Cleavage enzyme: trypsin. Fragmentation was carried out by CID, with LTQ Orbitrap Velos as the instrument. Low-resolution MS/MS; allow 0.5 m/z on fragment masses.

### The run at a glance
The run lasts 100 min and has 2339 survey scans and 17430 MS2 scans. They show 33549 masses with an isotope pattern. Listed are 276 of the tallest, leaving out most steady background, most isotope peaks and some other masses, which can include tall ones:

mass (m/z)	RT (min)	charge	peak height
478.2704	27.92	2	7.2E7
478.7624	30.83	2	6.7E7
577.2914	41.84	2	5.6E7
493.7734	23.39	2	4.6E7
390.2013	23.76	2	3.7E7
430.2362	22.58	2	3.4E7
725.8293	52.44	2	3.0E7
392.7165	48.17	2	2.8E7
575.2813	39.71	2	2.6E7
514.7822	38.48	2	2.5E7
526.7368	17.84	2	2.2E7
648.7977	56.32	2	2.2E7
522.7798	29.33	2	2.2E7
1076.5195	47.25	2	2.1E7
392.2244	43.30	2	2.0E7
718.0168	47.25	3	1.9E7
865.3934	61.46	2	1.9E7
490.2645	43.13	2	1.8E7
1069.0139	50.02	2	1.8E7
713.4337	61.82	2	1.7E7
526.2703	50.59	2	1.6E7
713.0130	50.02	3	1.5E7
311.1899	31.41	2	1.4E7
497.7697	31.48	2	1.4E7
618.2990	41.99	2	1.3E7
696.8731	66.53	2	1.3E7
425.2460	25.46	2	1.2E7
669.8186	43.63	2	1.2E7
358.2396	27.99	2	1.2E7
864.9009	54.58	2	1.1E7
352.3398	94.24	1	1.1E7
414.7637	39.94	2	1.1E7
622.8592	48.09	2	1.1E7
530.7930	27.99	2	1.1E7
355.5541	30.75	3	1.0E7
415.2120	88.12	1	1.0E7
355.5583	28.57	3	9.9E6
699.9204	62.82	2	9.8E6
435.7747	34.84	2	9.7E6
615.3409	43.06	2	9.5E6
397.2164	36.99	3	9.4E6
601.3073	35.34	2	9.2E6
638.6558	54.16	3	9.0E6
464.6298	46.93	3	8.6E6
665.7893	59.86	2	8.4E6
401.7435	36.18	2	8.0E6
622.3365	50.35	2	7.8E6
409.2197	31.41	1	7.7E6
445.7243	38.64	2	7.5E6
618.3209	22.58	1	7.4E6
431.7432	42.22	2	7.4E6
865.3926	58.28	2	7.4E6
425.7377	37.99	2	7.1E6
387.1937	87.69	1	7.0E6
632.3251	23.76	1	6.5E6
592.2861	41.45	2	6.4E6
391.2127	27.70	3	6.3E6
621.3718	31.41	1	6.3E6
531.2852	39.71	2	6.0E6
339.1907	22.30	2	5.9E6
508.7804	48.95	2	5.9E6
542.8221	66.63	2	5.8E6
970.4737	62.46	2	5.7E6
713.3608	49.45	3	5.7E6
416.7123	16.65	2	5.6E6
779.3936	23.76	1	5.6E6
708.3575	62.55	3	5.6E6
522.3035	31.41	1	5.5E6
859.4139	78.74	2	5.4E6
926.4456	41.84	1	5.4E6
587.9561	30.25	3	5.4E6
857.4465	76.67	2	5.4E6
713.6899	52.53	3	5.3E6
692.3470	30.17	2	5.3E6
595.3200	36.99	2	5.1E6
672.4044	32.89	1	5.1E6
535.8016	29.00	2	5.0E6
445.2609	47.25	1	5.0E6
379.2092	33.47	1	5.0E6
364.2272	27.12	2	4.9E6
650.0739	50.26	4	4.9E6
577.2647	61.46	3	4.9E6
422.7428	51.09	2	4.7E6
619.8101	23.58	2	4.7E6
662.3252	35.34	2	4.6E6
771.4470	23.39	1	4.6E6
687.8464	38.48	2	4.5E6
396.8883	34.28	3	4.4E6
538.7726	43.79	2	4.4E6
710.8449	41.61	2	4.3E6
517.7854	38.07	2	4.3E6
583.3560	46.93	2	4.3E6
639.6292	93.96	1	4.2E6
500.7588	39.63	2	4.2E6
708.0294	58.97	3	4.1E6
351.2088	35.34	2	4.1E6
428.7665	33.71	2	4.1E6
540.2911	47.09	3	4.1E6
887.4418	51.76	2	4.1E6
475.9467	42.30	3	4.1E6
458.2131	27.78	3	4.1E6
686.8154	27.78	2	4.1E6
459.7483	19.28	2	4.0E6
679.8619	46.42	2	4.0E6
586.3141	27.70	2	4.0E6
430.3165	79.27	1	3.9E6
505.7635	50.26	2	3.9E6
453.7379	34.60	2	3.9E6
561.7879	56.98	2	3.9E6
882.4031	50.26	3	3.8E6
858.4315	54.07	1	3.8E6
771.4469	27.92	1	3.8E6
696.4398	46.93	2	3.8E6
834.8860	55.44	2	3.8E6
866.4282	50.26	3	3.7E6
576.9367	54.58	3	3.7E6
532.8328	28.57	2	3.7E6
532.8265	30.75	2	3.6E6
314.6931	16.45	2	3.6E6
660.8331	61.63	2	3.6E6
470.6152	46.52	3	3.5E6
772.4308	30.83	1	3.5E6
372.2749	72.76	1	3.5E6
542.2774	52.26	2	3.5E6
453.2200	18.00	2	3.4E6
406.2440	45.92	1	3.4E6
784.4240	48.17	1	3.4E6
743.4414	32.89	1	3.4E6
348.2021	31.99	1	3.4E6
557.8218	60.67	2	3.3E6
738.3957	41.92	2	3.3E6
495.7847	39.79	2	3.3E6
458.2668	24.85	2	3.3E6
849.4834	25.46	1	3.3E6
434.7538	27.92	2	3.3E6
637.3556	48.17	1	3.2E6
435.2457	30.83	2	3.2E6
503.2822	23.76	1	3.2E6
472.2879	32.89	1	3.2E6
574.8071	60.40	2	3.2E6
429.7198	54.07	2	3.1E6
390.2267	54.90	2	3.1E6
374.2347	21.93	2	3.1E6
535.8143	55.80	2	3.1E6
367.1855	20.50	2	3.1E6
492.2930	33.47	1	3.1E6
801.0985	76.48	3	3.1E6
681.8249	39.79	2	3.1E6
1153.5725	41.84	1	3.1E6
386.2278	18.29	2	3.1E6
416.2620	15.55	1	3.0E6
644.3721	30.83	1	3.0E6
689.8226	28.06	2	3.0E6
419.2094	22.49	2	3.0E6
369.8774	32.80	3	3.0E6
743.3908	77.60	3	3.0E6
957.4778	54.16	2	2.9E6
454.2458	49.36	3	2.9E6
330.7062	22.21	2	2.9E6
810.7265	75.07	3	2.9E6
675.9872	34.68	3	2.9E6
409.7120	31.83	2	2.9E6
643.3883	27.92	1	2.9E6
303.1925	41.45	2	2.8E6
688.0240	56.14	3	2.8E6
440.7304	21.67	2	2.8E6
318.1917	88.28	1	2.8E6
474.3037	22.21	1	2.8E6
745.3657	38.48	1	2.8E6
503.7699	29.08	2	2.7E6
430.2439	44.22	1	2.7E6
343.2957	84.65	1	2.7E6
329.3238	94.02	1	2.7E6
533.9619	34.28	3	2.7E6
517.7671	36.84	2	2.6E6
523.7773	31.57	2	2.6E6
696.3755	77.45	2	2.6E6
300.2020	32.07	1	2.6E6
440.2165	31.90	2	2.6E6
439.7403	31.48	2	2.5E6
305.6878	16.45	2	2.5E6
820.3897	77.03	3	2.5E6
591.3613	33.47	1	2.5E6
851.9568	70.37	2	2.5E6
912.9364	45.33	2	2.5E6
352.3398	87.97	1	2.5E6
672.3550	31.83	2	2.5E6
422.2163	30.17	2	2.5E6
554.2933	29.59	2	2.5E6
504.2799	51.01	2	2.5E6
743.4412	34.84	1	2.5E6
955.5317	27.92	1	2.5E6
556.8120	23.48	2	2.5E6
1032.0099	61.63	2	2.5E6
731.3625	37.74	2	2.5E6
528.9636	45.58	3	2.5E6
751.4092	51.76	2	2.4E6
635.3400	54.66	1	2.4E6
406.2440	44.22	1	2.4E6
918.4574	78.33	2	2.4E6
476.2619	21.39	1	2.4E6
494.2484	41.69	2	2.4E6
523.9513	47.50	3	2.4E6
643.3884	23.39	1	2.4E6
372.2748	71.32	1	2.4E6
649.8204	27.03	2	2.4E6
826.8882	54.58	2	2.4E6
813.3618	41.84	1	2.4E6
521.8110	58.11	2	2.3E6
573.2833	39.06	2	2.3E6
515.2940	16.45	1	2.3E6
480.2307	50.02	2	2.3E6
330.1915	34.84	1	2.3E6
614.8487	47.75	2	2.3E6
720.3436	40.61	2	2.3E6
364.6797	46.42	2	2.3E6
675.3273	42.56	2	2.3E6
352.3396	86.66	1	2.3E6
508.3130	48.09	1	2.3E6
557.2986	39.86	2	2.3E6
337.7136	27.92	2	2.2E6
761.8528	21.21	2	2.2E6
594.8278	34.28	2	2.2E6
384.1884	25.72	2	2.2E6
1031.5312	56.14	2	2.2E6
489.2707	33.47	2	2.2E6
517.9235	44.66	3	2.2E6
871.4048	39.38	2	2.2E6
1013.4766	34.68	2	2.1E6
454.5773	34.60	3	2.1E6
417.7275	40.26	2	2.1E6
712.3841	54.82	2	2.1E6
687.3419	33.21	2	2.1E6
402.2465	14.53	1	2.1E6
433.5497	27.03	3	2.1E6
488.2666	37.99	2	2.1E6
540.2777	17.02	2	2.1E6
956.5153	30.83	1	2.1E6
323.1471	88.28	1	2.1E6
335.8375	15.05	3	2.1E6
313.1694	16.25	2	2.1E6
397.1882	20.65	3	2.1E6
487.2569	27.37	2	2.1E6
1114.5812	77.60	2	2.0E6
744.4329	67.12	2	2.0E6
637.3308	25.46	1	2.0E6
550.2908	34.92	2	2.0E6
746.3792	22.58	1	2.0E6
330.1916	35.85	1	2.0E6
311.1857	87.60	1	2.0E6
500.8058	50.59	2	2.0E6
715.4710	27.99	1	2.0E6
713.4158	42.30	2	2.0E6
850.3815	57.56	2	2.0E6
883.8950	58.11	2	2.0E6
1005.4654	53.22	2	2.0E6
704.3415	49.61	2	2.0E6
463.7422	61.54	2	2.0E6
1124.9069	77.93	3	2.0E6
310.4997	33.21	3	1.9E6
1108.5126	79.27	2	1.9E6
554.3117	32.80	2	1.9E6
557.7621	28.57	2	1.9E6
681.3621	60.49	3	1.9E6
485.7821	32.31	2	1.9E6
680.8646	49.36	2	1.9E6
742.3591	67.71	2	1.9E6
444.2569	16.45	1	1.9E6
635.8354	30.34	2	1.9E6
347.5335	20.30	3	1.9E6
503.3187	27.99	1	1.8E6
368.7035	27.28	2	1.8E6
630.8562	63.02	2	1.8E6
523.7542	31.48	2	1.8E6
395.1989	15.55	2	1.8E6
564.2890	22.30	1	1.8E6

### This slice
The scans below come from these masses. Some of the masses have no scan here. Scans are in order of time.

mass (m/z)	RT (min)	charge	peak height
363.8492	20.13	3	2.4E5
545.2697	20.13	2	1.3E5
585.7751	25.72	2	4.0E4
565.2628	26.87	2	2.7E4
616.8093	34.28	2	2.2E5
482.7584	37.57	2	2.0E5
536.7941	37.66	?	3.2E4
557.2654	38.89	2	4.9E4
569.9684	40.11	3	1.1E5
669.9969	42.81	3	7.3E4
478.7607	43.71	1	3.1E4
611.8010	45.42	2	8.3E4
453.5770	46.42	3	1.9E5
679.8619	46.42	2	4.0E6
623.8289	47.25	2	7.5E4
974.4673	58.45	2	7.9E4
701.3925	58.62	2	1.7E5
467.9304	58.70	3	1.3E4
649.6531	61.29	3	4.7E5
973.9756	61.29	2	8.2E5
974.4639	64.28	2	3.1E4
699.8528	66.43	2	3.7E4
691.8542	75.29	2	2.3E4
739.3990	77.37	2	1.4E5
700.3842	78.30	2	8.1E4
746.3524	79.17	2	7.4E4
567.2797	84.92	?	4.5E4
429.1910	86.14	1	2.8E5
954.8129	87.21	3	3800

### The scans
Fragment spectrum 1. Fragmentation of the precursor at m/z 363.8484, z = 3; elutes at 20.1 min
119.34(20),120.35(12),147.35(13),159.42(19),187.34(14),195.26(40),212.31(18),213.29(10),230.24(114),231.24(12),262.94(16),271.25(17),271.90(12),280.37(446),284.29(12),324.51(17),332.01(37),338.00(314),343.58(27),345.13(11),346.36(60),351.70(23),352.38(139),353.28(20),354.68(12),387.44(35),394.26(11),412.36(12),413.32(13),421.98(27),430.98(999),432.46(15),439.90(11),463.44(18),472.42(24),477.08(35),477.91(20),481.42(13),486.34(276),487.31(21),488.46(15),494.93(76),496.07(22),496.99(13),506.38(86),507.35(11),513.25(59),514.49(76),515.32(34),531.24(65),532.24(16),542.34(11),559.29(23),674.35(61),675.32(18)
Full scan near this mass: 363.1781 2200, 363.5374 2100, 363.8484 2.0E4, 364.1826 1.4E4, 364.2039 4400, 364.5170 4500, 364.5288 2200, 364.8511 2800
What it could be:
* TQSVDFQHK, 99%
Ion assignments:
b2	230.24
y4(2+)	280.37
y5(2+)	338.00
y6(2+)	387.44
y7(2+)	430.98
b8(2+)	472.42
y8(2+)	494.93
b5-H2O	513.25
b5	531.24
b5 M+1	532.24
y4	559.29
y5	674.35
y5 M+1	675.32

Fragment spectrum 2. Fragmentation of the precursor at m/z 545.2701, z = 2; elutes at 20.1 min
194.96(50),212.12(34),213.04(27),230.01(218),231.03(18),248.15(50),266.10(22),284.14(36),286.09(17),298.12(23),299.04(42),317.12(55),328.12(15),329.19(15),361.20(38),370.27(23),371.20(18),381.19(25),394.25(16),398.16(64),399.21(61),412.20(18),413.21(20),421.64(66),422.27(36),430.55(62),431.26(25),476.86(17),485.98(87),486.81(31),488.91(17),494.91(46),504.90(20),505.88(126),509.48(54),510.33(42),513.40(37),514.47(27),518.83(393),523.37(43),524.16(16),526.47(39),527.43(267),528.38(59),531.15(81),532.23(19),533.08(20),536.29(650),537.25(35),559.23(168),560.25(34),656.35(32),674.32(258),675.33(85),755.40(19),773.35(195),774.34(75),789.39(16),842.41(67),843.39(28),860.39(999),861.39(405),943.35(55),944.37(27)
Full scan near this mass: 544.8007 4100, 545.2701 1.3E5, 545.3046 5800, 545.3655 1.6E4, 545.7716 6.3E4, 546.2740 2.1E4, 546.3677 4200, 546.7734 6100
The same neutral mass as scan 1, in a different charge state and at about the same time. The peaks in common include that scan's b2, b5, y4 and y5.
What it could be:
* TQSVDFQHK, 99%
Ion assignments:
b2-H2O	212.12
b2	230.01
y2-H2O	266.10
y2	284.14
b3-H2O	299.04
b3	317.12
b4-H2O	398.16
y3	412.20
y8-H2O(2+)	485.98
b5	531.15
b5 M+1	532.23
precursor-H2O(2+)	536.29
y4	559.23
y4 M+1	560.25
y5-H2O	656.35
y5	674.32
y5 M+1	675.33
y6	773.35
y6 M+1	774.34
y7-H2O	842.41
y7	860.39
y7 M+1	861.39
b8	943.35
b8 M+1	944.37

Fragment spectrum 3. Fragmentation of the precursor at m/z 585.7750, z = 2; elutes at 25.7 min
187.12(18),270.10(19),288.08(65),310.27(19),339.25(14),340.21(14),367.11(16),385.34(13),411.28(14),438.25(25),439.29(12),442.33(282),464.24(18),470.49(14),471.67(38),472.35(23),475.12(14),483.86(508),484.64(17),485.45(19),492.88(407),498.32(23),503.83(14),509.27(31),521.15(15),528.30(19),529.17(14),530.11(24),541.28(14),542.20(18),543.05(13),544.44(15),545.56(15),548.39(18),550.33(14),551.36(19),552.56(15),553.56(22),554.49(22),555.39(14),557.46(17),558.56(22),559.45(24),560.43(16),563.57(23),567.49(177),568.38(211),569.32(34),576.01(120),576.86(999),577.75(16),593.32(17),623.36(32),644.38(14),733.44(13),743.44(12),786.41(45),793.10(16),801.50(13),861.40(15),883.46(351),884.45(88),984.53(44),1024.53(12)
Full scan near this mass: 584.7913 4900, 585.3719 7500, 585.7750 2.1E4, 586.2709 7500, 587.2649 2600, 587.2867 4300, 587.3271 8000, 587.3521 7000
What it could be:
* GETPYNAQYK, 99%
Ion assignments:
b3	288.08
y3	438.25
y7(2+)	442.33
y8-H2O(2+)	483.86
y8(2+)	492.88
y4	509.27
b5-H2O	530.11
precursor-H2O(2+)	576.86
y5	623.36
y6	786.41
y7	883.46
y7 M+1	884.45
y8	984.53

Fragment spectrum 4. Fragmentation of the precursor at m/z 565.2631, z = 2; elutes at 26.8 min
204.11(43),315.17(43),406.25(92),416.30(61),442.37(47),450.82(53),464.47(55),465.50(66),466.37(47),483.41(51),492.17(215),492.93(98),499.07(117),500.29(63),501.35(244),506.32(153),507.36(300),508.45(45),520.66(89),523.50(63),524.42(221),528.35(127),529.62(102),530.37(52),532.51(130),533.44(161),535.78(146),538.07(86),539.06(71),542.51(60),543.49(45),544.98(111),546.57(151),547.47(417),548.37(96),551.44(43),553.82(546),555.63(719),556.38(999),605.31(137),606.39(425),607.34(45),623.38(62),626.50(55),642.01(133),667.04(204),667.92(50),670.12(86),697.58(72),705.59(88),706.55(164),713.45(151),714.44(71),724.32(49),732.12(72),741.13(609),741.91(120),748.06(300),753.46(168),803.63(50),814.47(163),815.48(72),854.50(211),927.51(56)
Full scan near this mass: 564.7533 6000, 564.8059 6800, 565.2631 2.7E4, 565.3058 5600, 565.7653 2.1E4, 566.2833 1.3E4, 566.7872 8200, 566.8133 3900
What it could be:
* AGM(ox)TFVTSDGK, 99%
Ion assignments:
y2	204.11
y4	406.25
y9(2+)	501.35
b5-H2O	506.32
y5	507.36
y5 M+1	508.45
b5	524.42
precursor-H2O(2+)	556.38
b6-H2O	605.31
y6	606.39
y6 M+1	607.34
b6	623.38
b7	724.32
y7	753.46
y8	854.50

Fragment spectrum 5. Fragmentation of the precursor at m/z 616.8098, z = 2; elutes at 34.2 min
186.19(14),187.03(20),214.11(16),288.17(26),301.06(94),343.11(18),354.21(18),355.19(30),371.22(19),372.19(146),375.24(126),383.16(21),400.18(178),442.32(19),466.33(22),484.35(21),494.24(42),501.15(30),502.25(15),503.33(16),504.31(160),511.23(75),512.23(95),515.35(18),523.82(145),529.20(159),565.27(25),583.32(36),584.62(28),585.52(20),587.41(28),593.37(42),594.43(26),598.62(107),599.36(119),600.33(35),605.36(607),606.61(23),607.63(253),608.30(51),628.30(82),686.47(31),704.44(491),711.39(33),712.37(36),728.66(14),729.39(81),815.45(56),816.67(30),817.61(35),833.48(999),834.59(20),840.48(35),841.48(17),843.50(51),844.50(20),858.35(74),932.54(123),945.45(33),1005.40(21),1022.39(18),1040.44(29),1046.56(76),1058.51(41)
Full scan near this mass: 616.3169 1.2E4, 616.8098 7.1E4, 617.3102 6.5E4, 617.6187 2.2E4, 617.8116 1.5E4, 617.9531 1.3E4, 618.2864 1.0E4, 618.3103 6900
What it could be:
* GENVEVTESIR, 99%
Ion assignments:
b2	187.03
y2	288.17
b3	301.06
a4	372.19
y3	375.24
b4-NH3	383.16
b4	400.18
y4	504.31
b5-H2O	511.23
b5-NH3	512.23
y9(2+)	523.82
b5	529.20
y5-H2O	587.41
y5	605.36
precursor-H2O(2+)	607.63
b6	628.30
y6-H2O	686.47
y6	704.44
b7-H2O	711.39
b7-NH3	712.37
b7	729.39
y7-H2O	815.45
y7	833.48
y7 M+1	834.59
b8-H2O	840.48
b8	858.35
y8	932.54
b9	945.45
b10-H2O	1040.44
y9	1046.56
b10	1058.51

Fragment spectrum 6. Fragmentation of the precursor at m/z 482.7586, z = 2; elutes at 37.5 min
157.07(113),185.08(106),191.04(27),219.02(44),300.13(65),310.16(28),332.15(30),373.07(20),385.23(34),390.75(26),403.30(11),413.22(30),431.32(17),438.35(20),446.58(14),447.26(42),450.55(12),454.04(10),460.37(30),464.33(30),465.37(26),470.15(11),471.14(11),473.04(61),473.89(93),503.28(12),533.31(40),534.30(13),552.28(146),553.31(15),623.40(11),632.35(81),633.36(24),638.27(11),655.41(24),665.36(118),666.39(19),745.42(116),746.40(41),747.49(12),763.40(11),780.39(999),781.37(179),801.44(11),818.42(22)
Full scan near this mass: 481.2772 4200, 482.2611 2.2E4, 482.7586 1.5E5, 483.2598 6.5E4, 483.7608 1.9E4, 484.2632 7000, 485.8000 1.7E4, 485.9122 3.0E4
What it could be:
* AIDINQYK, 99%
Ion assignments:
a2	157.07
b2	185.08
b3	300.13
y2	310.16
a4	385.23
y6(2+)	390.75
b4	413.22
y7(2+)	447.26
precursor-H2O(2+)	473.89
y4	552.28
y4 M+1	553.31
b6	655.41
y5	665.36
y5 M+1	666.39
y6	780.39
y6 M+1	781.37
b7	818.42

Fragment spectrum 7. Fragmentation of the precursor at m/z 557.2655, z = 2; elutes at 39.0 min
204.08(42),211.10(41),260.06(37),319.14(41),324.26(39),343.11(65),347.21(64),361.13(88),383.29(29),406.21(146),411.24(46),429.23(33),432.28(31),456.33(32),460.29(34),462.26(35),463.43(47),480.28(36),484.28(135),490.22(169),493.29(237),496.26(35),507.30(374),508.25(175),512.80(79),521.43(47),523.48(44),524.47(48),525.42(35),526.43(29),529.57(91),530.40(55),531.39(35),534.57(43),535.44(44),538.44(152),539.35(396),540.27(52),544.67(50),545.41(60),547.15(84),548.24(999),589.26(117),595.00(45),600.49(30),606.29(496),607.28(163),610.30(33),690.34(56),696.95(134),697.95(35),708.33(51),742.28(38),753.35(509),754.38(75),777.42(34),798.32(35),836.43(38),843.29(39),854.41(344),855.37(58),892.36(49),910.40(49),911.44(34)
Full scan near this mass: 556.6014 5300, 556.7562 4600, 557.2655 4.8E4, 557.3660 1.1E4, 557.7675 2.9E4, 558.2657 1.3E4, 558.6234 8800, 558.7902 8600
Against scan 4, the neutral mass is about 16.00 Da lighter. The peaks in common include scan 4's y2, y4, y5, y6, y7 and y8. Shifted by that mass, divided by the ion's charge: scan 4's b5 to 508.25, b6 to 607.28, b7 to 708.33, y9(2+) to 493.29.
What it could be:
* AGMTFVTSDGK, 99%
Ion assignments:
y2	204.08
b3	260.06
y3	319.14
b4-H2O	343.11
b4	361.13
y4	406.21
y9-H2O(2+)	484.28
b5-H2O or y5-NH3	490.22
y9(2+)	493.29
y5	507.30
b5	508.25
precursor-H2O(2+)	548.24
b6-H2O or y6-NH3	589.26
y6	606.29
b6	607.28
b7-H2O	690.34
b7	708.33
y7	753.35
y7 M+1	754.38
b8-H2O	777.42
y8-H2O	836.43
y8	854.41
y8 M+1	855.37
b9-H2O	892.36
b9	910.40
b9 M+1	911.44

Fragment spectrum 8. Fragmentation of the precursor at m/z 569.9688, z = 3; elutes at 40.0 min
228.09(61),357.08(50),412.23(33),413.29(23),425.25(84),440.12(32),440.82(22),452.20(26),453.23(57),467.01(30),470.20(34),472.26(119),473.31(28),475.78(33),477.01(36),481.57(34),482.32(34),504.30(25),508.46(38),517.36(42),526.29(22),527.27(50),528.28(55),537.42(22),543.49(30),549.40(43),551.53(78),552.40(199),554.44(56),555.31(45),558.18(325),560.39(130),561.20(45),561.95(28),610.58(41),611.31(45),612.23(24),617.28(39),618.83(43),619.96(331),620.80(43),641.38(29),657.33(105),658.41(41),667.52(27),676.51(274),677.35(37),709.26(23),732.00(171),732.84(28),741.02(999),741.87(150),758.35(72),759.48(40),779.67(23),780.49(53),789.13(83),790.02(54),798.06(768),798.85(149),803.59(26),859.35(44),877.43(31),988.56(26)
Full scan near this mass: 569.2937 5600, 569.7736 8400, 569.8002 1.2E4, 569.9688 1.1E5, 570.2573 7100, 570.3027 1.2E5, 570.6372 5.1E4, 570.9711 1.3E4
What it could be:
* INEILHETTGQPLDK, 99%
Ion assignments:
b2	228.09
b7(2+)	425.25
b4-H2O	452.20
b4-NH3	453.23
b4	470.20
y4	472.26
y4 M+1	473.31
b8(2+)	475.78
b11(2+)	618.83
y11(2+)	619.96
y6	657.33
y6 M+1	658.41
y12(2+)	676.51
y13-H2O(2+)	732.00
y13(2+)	741.02
y7	758.35
y7 M+1	759.48
y14-H2O(2+)	789.13
y14(2+)	798.06
y8	859.35
y9	988.56

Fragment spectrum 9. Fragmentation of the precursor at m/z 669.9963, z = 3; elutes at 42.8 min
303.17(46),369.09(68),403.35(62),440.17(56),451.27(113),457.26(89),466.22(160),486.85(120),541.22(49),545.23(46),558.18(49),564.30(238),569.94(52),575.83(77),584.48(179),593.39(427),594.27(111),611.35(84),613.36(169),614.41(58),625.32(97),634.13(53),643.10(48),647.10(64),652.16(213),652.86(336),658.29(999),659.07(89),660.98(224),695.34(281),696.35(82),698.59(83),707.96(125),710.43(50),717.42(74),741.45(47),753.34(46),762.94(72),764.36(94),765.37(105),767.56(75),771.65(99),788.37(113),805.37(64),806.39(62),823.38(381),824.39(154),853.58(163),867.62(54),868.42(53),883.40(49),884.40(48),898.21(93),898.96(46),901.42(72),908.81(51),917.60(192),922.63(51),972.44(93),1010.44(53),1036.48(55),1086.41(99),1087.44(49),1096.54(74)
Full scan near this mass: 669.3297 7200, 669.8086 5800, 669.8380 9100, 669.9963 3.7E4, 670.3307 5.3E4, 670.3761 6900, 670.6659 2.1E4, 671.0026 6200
What it could be:
* QEQATTELANVQTQYQR, 99%
Ion assignments:
y2	303.17
b3-NH3	369.09
b4-NH3	440.17
b8(2+)	451.27
b4	457.26
y3	466.22
b9(2+)	486.85
b5-NH3	541.22
b5	558.18
b11-H2O(2+)	584.48
b11(2+)	593.39
y4	594.27
y5	695.34
y5 M+1	696.35
b13(2+)	707.96
b14-H2O(2+)	762.94
b7	788.37
y6-H2O	805.37
y6	823.38
y6 M+1	824.39
b15(2+)	853.58
b8-H2O	883.40
b8	901.42
b16(2+)	917.60
b9	972.44
y8	1036.48
b10	1086.41
b10 M+1	1087.44

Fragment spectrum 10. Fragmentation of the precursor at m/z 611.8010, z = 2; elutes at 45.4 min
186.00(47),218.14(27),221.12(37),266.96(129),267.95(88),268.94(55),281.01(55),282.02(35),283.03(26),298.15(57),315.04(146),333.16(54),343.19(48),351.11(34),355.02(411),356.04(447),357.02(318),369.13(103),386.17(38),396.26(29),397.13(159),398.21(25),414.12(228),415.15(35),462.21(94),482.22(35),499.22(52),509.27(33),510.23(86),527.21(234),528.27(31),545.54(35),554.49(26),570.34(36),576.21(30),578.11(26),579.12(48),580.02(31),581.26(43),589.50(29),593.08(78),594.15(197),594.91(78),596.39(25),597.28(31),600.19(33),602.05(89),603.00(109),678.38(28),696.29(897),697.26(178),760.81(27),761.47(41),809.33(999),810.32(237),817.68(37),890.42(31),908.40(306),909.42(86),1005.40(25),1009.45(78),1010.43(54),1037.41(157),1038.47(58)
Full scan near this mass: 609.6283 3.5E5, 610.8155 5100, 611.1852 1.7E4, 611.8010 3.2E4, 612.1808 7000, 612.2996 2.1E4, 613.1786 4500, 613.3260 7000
What it could be:
* ANEVISFEDAK, 99%
Ion assignments:
b2	186.00
y2	218.14
b3-NH3	298.15
b3	315.04
y3	333.16
a4	386.17
b4-NH3	397.13
b4-NH3 M+1	398.21
b4	414.12
b4 M+1	415.15
y4	462.21
a5	499.22
b5-H2O	509.27
b5-NH3	510.23
b5	527.21
b5 M+1	528.27
y10(2+)	576.21
b6-NH3	597.28
precursor-H2O(2+)	603.00
y6	696.29
y6 M+1	697.26
y7	809.33
y7 M+1	810.32
y8	908.40
y8 M+1	909.42
b9	1005.40
y9	1037.41
y9 M+1	1038.47

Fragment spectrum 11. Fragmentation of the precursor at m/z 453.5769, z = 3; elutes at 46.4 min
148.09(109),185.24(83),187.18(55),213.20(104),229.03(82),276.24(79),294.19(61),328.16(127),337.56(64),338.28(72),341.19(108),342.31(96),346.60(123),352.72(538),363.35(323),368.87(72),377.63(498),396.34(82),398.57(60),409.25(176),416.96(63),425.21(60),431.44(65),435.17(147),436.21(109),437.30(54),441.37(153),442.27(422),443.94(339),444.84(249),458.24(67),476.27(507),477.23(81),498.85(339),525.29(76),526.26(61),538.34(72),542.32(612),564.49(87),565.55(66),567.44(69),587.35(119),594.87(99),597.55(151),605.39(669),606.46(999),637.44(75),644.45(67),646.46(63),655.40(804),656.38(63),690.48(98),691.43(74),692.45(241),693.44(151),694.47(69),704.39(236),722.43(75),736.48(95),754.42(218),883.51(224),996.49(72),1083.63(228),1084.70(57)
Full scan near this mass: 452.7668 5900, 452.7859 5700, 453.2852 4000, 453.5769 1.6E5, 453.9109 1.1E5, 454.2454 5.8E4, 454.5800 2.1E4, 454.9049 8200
What it could be:
* QQEGVIVELSKE, 95%
* QQEGVIVEISKE, 5%
Ion assignments, assuming the first:
y1	148.09
y2	276.24
b6(2+)	328.16
y6(2+)	352.72
y3	363.35
b7-H2O(2+)	368.87
b7(2+)	377.63
y7(2+)	409.25
b4-H2O	425.21
b8(2+)	442.27
y4-H2O	458.24
y4	476.27
y4 M+1	477.23
b9(2+)	498.85
b5-NH3	525.29
b5 or b10(2+)	542.32
y5-H2O	587.35
b11-H2O(2+)	597.55
y5	605.39
b11(2+)	606.46
b6-H2O	637.44
b6	655.40
b6 M+1	656.38
y6	704.39
b7-H2O	736.48
b7	754.42
b8	883.51
b9	996.49
b10	1083.63
b10 M+1	1084.70

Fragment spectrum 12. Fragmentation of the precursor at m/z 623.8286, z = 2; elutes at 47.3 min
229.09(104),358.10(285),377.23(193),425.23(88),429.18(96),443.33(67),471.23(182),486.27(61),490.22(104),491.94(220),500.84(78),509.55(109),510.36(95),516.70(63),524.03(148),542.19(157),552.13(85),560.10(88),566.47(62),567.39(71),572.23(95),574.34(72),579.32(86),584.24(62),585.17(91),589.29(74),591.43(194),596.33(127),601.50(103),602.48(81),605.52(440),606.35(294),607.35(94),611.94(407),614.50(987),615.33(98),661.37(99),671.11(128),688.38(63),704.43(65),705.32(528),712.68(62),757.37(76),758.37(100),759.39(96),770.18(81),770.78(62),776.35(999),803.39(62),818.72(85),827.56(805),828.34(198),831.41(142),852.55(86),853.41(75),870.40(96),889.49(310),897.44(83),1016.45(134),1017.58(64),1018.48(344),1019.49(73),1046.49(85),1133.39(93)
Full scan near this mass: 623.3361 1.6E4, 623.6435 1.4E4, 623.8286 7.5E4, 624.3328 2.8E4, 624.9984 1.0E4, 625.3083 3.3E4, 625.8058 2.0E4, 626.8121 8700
What it could be:
* LDELANTLTEK, 99%
Ion assignments:
b2	229.09
b3	358.10
y3	377.23
a4	443.33
b4	471.23
y4	490.22
y9-H2O(2+)	500.84
b5	542.19
y10(2+)	567.39
y5-NH3	574.34
y5	591.43
precursor-H2O(2+)	614.50
y6-NH3	688.38
y6	705.32
b7	757.37
y7-H2O	758.37
y7	776.35
b8	870.40
y8	889.49
y9	1018.48
y9 M+1	1019.49
y10	1133.39

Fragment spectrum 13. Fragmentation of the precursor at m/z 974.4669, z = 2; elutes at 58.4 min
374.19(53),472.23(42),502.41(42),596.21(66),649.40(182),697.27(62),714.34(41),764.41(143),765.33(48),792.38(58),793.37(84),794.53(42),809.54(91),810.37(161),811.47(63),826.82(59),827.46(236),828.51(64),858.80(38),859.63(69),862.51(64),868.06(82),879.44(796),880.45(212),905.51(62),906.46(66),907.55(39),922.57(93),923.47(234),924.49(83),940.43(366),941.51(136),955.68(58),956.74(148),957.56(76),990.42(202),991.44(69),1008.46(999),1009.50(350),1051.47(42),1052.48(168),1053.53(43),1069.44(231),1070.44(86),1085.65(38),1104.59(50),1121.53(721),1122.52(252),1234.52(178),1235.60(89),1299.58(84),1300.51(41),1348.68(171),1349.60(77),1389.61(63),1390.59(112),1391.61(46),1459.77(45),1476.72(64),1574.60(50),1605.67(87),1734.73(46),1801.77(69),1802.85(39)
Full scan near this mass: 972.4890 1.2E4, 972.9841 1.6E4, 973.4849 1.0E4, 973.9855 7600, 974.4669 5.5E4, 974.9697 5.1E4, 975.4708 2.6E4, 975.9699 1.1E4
What it could be:
* NVEEQNLIEN(deam)DFQNLK, 95%
Ion assignments:
y3	374.19
b4	472.23
y4	502.41
y5	649.40
b6-NH3	697.27
b6	714.34
y6	764.41
y6 M+1	765.33
b7-NH3	810.37
b7-NH3 M+1	811.47
b7	827.46
b7 M+1	828.51
y7-NH3	862.51
y14(2+)	868.06
y7	879.44
y7 M+1	880.45
b8-H2O	922.57
b8-NH3	923.47
b8-NH3 M+1	924.49
b8	940.43
b8 M+1	941.51
y8-H2O	990.42
y8	1008.46
y8 M+1	1009.50
b9-H2O	1051.47
b9-NH3	1052.48
b9-NH3 M+1	1053.53
b9	1069.44
b9 M+1	1070.44
y9-NH3	1104.59
y9	1121.53
y9 M+1	1122.52
y10	1234.52
y10 M+1	1235.60
b11	1299.58
b11 M+1	1300.51
y11	1348.68
y11 M+1	1349.60
y12-NH3	1459.77
y12	1476.72
b13	1574.60
y13	1605.67
y14	1734.73
b15	1801.77
b15 M+1	1802.85

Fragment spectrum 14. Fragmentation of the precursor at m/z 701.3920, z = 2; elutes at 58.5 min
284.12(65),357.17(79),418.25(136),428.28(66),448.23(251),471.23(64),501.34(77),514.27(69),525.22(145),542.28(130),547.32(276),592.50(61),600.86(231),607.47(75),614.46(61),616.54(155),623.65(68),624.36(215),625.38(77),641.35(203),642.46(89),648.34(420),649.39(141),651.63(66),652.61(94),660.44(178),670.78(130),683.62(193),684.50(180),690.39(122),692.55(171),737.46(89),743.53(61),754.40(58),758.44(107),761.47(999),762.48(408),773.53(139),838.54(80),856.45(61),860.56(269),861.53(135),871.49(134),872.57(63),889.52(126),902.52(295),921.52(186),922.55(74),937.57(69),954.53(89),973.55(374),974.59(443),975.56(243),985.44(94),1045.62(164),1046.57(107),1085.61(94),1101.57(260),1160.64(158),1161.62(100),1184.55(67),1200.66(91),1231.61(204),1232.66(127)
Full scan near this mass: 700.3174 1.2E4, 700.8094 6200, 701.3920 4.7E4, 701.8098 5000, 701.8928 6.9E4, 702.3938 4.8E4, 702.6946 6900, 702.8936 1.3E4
What it could be:
* VAADANVITVMVAK, 99%
Ion assignments:
b4	357.17
b5	428.28
y4	448.23
a6	514.27
b6-NH3	525.22
b6	542.28
y5	547.32
y12-H2O(2+)	607.47
y12(2+)	616.54
b7-NH3	624.36
b7-NH3 M+1	625.38
b7	641.35
b7 M+1	642.46
y6	648.34
y6 M+1	649.39
precursor-H2O(2+)	692.55
b8-NH3	737.46
y7-H2O	743.53
b8	754.40
y7	761.47
y7 M+1	762.48
y8	860.56
y8 M+1	861.53
b10-NH3	937.57
b10	954.53
y9	974.59
y9 M+1	975.56
y10	1045.62
y10 M+1	1046.57
b11	1085.61
y11	1160.64
y11 M+1	1161.62
b12	1184.55
y12	1231.61
y12 M+1	1232.66

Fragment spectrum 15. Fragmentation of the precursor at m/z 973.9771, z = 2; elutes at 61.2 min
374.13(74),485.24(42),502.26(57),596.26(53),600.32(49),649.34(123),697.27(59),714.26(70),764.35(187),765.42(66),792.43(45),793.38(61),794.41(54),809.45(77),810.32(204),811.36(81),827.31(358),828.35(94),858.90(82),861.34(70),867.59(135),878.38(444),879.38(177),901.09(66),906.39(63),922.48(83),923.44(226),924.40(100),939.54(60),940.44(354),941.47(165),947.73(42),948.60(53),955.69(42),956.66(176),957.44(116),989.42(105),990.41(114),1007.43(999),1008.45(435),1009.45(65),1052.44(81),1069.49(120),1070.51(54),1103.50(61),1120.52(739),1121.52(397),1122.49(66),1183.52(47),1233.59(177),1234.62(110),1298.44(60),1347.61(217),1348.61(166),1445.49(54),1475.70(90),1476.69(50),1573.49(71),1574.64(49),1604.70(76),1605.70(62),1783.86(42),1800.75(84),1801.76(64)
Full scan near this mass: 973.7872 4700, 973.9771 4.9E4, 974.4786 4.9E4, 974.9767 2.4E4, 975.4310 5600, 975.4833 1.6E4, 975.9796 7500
Compared with scan 13, the neutral mass is about 0.98 Da lighter. The peaks in common include scan 13's b7, b8, b9, y3, y4, y5, y6 and y14(2+).
What it could be:
* NVEEQNLIENDFQNLK, 99%
Ion assignments:
y3	374.13
y4-NH3	485.24
y4	502.26
b5	600.32
y5	649.34
b6-NH3	697.27
b6	714.26
y6	764.35
y6 M+1	765.42
b7-H2O	809.45
b7-NH3	810.32
b7-NH3 M+1	811.36
b7	827.31
b7 M+1	828.35
y7-NH3	861.34
y14(2+)	867.59
y7	878.38
y7 M+1	879.38
b8-H2O	922.48
b8-NH3	923.44
b8-NH3 M+1	924.40
b8	940.44
b8 M+1	941.47
y8-H2O	989.42
y8-NH3	990.41
y8	1007.43
y8 M+1	1008.45
b9-NH3	1052.44
b9	1069.49
b9 M+1	1070.51
y9-NH3	1103.50
y9	1120.52
y9 M+1	1121.52
b10	1183.52
y10	1233.59
y10 M+1	1234.62
b11	1298.44
y11	1347.61
y11 M+1	1348.61
b12	1445.49
y12	1475.70
y12 M+1	1476.69
y13	1604.70
y13 M+1	1605.70
b15-NH3	1783.86
b15	1800.75
b15 M+1	1801.76

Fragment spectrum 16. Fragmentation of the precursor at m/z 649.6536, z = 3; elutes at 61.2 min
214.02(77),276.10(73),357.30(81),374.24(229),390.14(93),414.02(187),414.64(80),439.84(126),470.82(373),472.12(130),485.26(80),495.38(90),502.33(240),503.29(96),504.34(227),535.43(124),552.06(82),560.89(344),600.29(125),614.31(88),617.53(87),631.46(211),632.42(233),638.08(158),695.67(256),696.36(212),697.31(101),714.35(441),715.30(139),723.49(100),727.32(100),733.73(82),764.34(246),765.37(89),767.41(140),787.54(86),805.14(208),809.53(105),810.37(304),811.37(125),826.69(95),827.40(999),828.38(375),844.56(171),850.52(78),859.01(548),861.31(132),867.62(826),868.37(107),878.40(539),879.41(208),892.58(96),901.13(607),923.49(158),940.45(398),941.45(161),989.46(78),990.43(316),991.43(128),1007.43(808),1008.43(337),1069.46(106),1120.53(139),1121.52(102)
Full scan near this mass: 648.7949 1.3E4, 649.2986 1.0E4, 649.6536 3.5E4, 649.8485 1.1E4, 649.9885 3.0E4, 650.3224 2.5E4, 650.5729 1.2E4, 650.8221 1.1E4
Same neutral mass as scan 15, at another charge and at about the same time. Shared peaks include that scan's b9, y3, y4, y6, y7, y8, y9 and y14(2+).
What it could be:
* NVEEQNLIENDFQNLK, 99%
Ion assignments:
b2	214.02
y3	374.24
b7(2+)	414.64
y7(2+)	439.84
b8(2+)	470.82
b4	472.12
y4-NH3	485.26
y8-H2O(2+)	495.38
y4	502.33
y4 M+1	503.29
y8(2+)	504.34
b9(2+)	535.43
y9(2+)	560.89
b5	600.29
y10(2+)	617.53
b6-H2O	696.36
b6 or b12-H2O(2+)	714.35
b12(2+)	723.49
y6	764.34
y6 M+1	765.37
b13(2+)	787.54
b7-NH3	810.37
b7-NH3 M+1	811.37
b7	827.40
b7 M+1	828.38
b14(2+)	844.56
y14(2+)	867.62
y7	878.40
y7 M+1	879.41
b15(2+)	901.13
b8	940.45
b8 M+1	941.45
y8-H2O	989.46
y8	1007.43
y8 M+1	1008.43
b9	1069.46
y9	1120.53
y9 M+1	1121.52

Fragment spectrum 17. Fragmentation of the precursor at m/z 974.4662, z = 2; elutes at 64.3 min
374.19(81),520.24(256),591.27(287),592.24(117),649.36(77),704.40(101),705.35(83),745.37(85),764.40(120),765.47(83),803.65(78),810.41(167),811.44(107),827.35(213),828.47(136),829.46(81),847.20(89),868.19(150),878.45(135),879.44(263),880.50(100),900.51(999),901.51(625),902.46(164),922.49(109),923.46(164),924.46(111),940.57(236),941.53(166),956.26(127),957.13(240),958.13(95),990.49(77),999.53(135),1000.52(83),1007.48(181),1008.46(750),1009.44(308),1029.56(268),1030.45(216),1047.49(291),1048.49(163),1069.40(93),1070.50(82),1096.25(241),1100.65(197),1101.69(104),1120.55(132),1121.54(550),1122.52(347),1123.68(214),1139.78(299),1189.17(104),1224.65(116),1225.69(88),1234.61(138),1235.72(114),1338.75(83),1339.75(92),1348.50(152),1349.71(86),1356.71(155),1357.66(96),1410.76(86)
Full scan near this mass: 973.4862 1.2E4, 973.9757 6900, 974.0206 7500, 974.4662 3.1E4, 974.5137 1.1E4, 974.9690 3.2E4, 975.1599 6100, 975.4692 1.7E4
Same precursor as scan 13, but 6 min later. Shared peaks include scan 13's y3, y5, y6, y7, y8, y9, y10 and y14(2+).
What it could be:
* NVEEQNLIEN(deam)DFQNLK, 80%
* NVEEQNLIENDFQ(deam)NLK, 5%
* something else, 15%
Ion assignments, assuming the first:
y3	374.19
y5	649.36
y6	764.40
y13(2+)	803.65
b7-NH3	810.41
b7-NH3 M+1	811.44
b7	827.35
b7 M+1	828.47
y14(2+)	868.19
y7	879.44
y7 M+1	880.50
b8-H2O	922.49
b8-NH3	923.46
b8-NH3 M+1	924.46
b8	940.57
b8 M+1	941.53
y8-H2O	990.49
y8	1008.46
y8 M+1	1009.44
b9	1069.40
y9	1121.54
y9 M+1	1122.52
y10	1234.61
y10 M+1	1235.72

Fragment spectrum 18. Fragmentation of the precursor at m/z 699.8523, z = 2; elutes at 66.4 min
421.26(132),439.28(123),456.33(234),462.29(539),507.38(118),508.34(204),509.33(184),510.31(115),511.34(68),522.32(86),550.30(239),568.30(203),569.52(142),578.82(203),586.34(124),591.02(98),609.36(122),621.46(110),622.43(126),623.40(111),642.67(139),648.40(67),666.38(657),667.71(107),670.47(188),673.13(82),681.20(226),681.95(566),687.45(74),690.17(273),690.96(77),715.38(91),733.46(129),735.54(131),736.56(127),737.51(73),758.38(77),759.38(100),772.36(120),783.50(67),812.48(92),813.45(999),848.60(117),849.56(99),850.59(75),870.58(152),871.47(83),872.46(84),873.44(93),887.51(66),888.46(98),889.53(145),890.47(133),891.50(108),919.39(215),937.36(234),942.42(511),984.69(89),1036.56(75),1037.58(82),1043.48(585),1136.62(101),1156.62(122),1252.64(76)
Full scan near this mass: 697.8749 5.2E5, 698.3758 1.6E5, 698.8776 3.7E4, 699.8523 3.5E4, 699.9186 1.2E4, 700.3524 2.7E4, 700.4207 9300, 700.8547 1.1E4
What it could be:
* ELLTEFGM(ox)PFAK, 99%
Ion assignments:
b4-H2O	439.28
y4	462.29
y9(2+)	522.32
b5-H2O	568.30
y10(2+)	578.82
b5	586.34
y5	609.36
y6-H2O	648.40
y6	666.38
b6-H2O	715.38
b6	733.46
b7-H2O	772.36
y7	813.45
b8-H2O	919.39
b8	937.36
y8	942.42
y9	1043.48
y10	1156.62

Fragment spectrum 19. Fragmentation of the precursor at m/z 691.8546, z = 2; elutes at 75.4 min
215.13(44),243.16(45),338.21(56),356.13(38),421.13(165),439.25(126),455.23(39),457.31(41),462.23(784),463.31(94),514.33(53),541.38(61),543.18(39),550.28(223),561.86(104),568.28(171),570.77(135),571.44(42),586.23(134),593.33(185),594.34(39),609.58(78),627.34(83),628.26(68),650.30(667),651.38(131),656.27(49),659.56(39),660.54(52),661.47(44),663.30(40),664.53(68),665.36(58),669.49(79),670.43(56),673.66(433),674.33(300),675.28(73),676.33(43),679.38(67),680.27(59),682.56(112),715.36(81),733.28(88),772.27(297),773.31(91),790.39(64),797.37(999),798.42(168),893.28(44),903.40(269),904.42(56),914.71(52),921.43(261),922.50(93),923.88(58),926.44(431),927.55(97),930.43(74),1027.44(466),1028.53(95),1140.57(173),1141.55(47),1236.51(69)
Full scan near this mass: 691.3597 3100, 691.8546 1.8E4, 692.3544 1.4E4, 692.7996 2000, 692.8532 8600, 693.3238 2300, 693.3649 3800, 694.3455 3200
Compared with scan 18, this peptide measures about 16.00 Da lighter. Recurring here: scan 18's b5, b6 and y4. Shifted by that mass: scan 18's b8 to 921.43, y5 to 593.33, y6 to 650.30, y7 to 797.37, y8 to 926.44.
What it could be:
* ELLTEFGMPFAK, 99%
Ion assignments:
a2	215.13
b2	243.16
b3-H2O	338.21
b3	356.13
b4-H2O	439.25
b4	457.31
y4	462.23
y4 M+1	463.31
y9(2+)	514.33
y10-H2O(2+)	561.86
b5-H2O	568.28
y10(2+)	570.77
b5	586.23
y5	593.33
y5 M+1	594.34
y11(2+)	627.34
y6	650.30
y6 M+1	651.38
b6-H2O	715.36
b6	733.28
b7-H2O	772.27
b7-H2O M+1	773.31
b7	790.39
y7	797.37
y7 M+1	798.42
b8-H2O	903.40
b8	921.43
b8 M+1	922.50
y8	926.44
y8 M+1	927.55
y9	1027.44
y9 M+1	1028.53
y10	1140.57
y10 M+1	1141.55
b11	1236.51

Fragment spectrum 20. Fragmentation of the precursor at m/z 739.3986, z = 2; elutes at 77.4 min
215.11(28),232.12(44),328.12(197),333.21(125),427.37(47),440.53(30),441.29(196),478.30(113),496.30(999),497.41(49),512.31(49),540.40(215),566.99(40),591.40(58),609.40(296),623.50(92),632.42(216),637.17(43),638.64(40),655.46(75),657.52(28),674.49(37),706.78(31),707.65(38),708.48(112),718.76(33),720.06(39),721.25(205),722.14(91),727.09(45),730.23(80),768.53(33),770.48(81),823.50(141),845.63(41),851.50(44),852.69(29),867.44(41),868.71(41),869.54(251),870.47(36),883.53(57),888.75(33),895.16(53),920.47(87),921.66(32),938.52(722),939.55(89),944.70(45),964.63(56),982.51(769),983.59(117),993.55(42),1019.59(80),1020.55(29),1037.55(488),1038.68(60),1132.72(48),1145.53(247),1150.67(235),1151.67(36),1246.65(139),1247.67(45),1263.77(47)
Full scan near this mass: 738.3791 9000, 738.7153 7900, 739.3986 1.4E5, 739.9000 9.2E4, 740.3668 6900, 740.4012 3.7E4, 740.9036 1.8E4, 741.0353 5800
What it could be:
* DVILVDDVLYTGR, 99%
Ion assignments:
y2	232.12
b3	328.12
y3	333.21
b4	441.29
y4-H2O	478.30
y4	496.30
y4 M+1	497.41
a5	512.31
b5	540.40
y5-H2O	591.40
y5	609.40
y11-H2O(2+)	623.50
y11(2+)	632.42
b6	655.46
y6	708.48
precursor-H2O(2+)	730.23
b7	770.48
y7	823.50
b8-H2O	851.50
b8-H2O M+1	852.69
b8	869.54
b8 M+1	870.47
y8-H2O	920.47
y8-H2O M+1	921.66
y8	938.52
y8 M+1	939.55
b9-H2O	964.63
b9	982.51
b9 M+1	983.59
y9-H2O	1019.59
y9	1037.55
y9 M+1	1038.68
y10-H2O	1132.72
b10	1145.53
y10	1150.67
y10 M+1	1151.67
b11	1246.65
b11 M+1	1247.67
y11	1263.77

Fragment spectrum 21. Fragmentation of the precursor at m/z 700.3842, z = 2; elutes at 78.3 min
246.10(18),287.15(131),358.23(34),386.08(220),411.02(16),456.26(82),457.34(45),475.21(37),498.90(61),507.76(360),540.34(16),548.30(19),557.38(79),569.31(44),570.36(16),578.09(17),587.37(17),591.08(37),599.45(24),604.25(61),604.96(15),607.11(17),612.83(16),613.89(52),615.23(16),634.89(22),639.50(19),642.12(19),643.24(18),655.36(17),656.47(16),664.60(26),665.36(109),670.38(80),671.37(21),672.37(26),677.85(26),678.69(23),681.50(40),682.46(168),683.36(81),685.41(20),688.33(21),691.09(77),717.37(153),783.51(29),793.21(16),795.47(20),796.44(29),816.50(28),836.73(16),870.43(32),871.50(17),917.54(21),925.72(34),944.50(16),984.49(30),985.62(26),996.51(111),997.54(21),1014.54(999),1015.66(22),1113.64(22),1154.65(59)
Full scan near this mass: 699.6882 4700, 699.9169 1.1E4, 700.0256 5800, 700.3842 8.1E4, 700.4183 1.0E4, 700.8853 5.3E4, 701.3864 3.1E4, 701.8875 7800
What it could be:
* (ac)-MLVPTVIEQTAR, 99%
Ion assignments:
y2	246.10
b2	287.15
a3	358.23
b3	386.08
y4	475.21
y9(2+)	507.76
y10(2+)	557.38
y5	604.25
y11(2+)	613.89
b6-H2O	665.36
y6	717.37
b7	796.44
y7	816.50
y8	917.54
y9-H2O	996.51
y9	1014.54
y9 M+1	1015.66
y10	1113.64
b10	1154.65

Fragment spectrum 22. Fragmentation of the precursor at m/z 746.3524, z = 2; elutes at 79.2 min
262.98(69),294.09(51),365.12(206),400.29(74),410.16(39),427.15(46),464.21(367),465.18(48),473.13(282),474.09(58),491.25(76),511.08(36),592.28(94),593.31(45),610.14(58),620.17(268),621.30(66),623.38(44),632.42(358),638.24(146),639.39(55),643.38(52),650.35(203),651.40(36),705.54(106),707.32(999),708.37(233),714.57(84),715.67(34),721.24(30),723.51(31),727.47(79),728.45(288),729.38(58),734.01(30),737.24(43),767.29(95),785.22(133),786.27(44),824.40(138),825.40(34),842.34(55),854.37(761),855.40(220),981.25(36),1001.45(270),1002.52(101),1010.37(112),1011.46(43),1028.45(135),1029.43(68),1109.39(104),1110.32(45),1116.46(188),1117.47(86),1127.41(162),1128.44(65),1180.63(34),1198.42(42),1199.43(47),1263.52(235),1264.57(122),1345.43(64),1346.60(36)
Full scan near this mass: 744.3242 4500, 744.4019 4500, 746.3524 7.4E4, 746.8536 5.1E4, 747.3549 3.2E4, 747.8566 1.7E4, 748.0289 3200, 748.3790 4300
What it could be:
* EVFDFFGWVAM(ox)K, 99%
Ion assignments:
y2	294.09
y3	365.12
y4	464.21
y4 M+1	465.18
b4-H2O	473.13
b4	491.25
a5	610.14
b5-H2O	620.17
b5-H2O M+1	621.30
y10(2+)	632.42
b5	638.24
b5 M+1	639.39
y5	650.35
y5 M+1	651.40
y6	707.32
y6 M+1	708.37
b6-H2O	767.29
b6	785.22
b6 M+1	786.27
b7-H2O	824.40
b7-H2O M+1	825.40
b7	842.34
y7	854.37
y7 M+1	855.40
y8	1001.45
y8 M+1	1002.52
b8-H2O	1010.37
b8-H2O M+1	1011.46
b8	1028.45
b8 M+1	1029.43
b9-H2O	1109.39
b9-H2O M+1	1110.32
y9	1116.46
y9 M+1	1117.47
b9	1127.41
b9 M+1	1128.44
b10-H2O	1180.63
b10	1198.42
y10	1263.52
y10 M+1	1264.57

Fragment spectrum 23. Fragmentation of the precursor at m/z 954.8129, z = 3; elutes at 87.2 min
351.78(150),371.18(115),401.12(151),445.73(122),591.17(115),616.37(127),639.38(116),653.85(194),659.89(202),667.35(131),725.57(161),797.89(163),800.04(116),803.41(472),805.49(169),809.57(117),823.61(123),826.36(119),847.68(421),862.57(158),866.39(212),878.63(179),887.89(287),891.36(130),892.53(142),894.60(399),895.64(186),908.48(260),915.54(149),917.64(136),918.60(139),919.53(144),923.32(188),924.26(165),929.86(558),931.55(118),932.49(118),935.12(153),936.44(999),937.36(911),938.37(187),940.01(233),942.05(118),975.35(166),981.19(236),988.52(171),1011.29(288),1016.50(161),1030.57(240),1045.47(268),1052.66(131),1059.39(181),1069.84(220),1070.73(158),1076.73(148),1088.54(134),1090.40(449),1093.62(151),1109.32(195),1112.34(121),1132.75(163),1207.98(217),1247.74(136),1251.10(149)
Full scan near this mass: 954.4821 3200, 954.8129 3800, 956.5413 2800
What it could be: none found

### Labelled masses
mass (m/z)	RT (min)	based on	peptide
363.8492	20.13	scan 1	TQSVDFQHK
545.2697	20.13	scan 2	TQSVDFQHK
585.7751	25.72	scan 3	GETPYNAQYK
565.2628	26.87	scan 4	AGM(ox)TFVTSDGK
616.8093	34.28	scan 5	GENVEVTESIR
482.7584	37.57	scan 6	AIDINQYK
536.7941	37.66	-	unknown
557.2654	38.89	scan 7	AGMTFVTSDGK
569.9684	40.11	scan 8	INEILHETTGQPLDK
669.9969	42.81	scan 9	QEQATTELANVQTQYQR
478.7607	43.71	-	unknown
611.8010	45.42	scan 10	ANEVISFEDAK
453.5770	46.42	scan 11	QQEGVIVELSKE
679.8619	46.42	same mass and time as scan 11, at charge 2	QQEGVIVELSKE
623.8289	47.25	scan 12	LDELANTLTEK
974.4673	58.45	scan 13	NVEEQNLIEN(deam)DFQNLK
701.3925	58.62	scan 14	VAADANVITVMVAK
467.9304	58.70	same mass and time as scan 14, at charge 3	VAADANVITVMVAK
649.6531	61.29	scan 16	NVEEQNLIENDFQNLK
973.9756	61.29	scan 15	NVEEQNLIENDFQNLK
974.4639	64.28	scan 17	NVEEQNLIEN(deam)DFQNLK (site uncertain)
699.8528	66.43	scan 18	ELLTEFGM(ox)PFAK
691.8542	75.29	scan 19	ELLTEFGMPFAK
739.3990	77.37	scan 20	DVILVDDVLYTGR
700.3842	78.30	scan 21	(ac)-MLVPTVIEQTAR
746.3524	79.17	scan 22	EVFDFFGWVAM(ox)K
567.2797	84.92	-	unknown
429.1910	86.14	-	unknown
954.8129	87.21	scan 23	unknown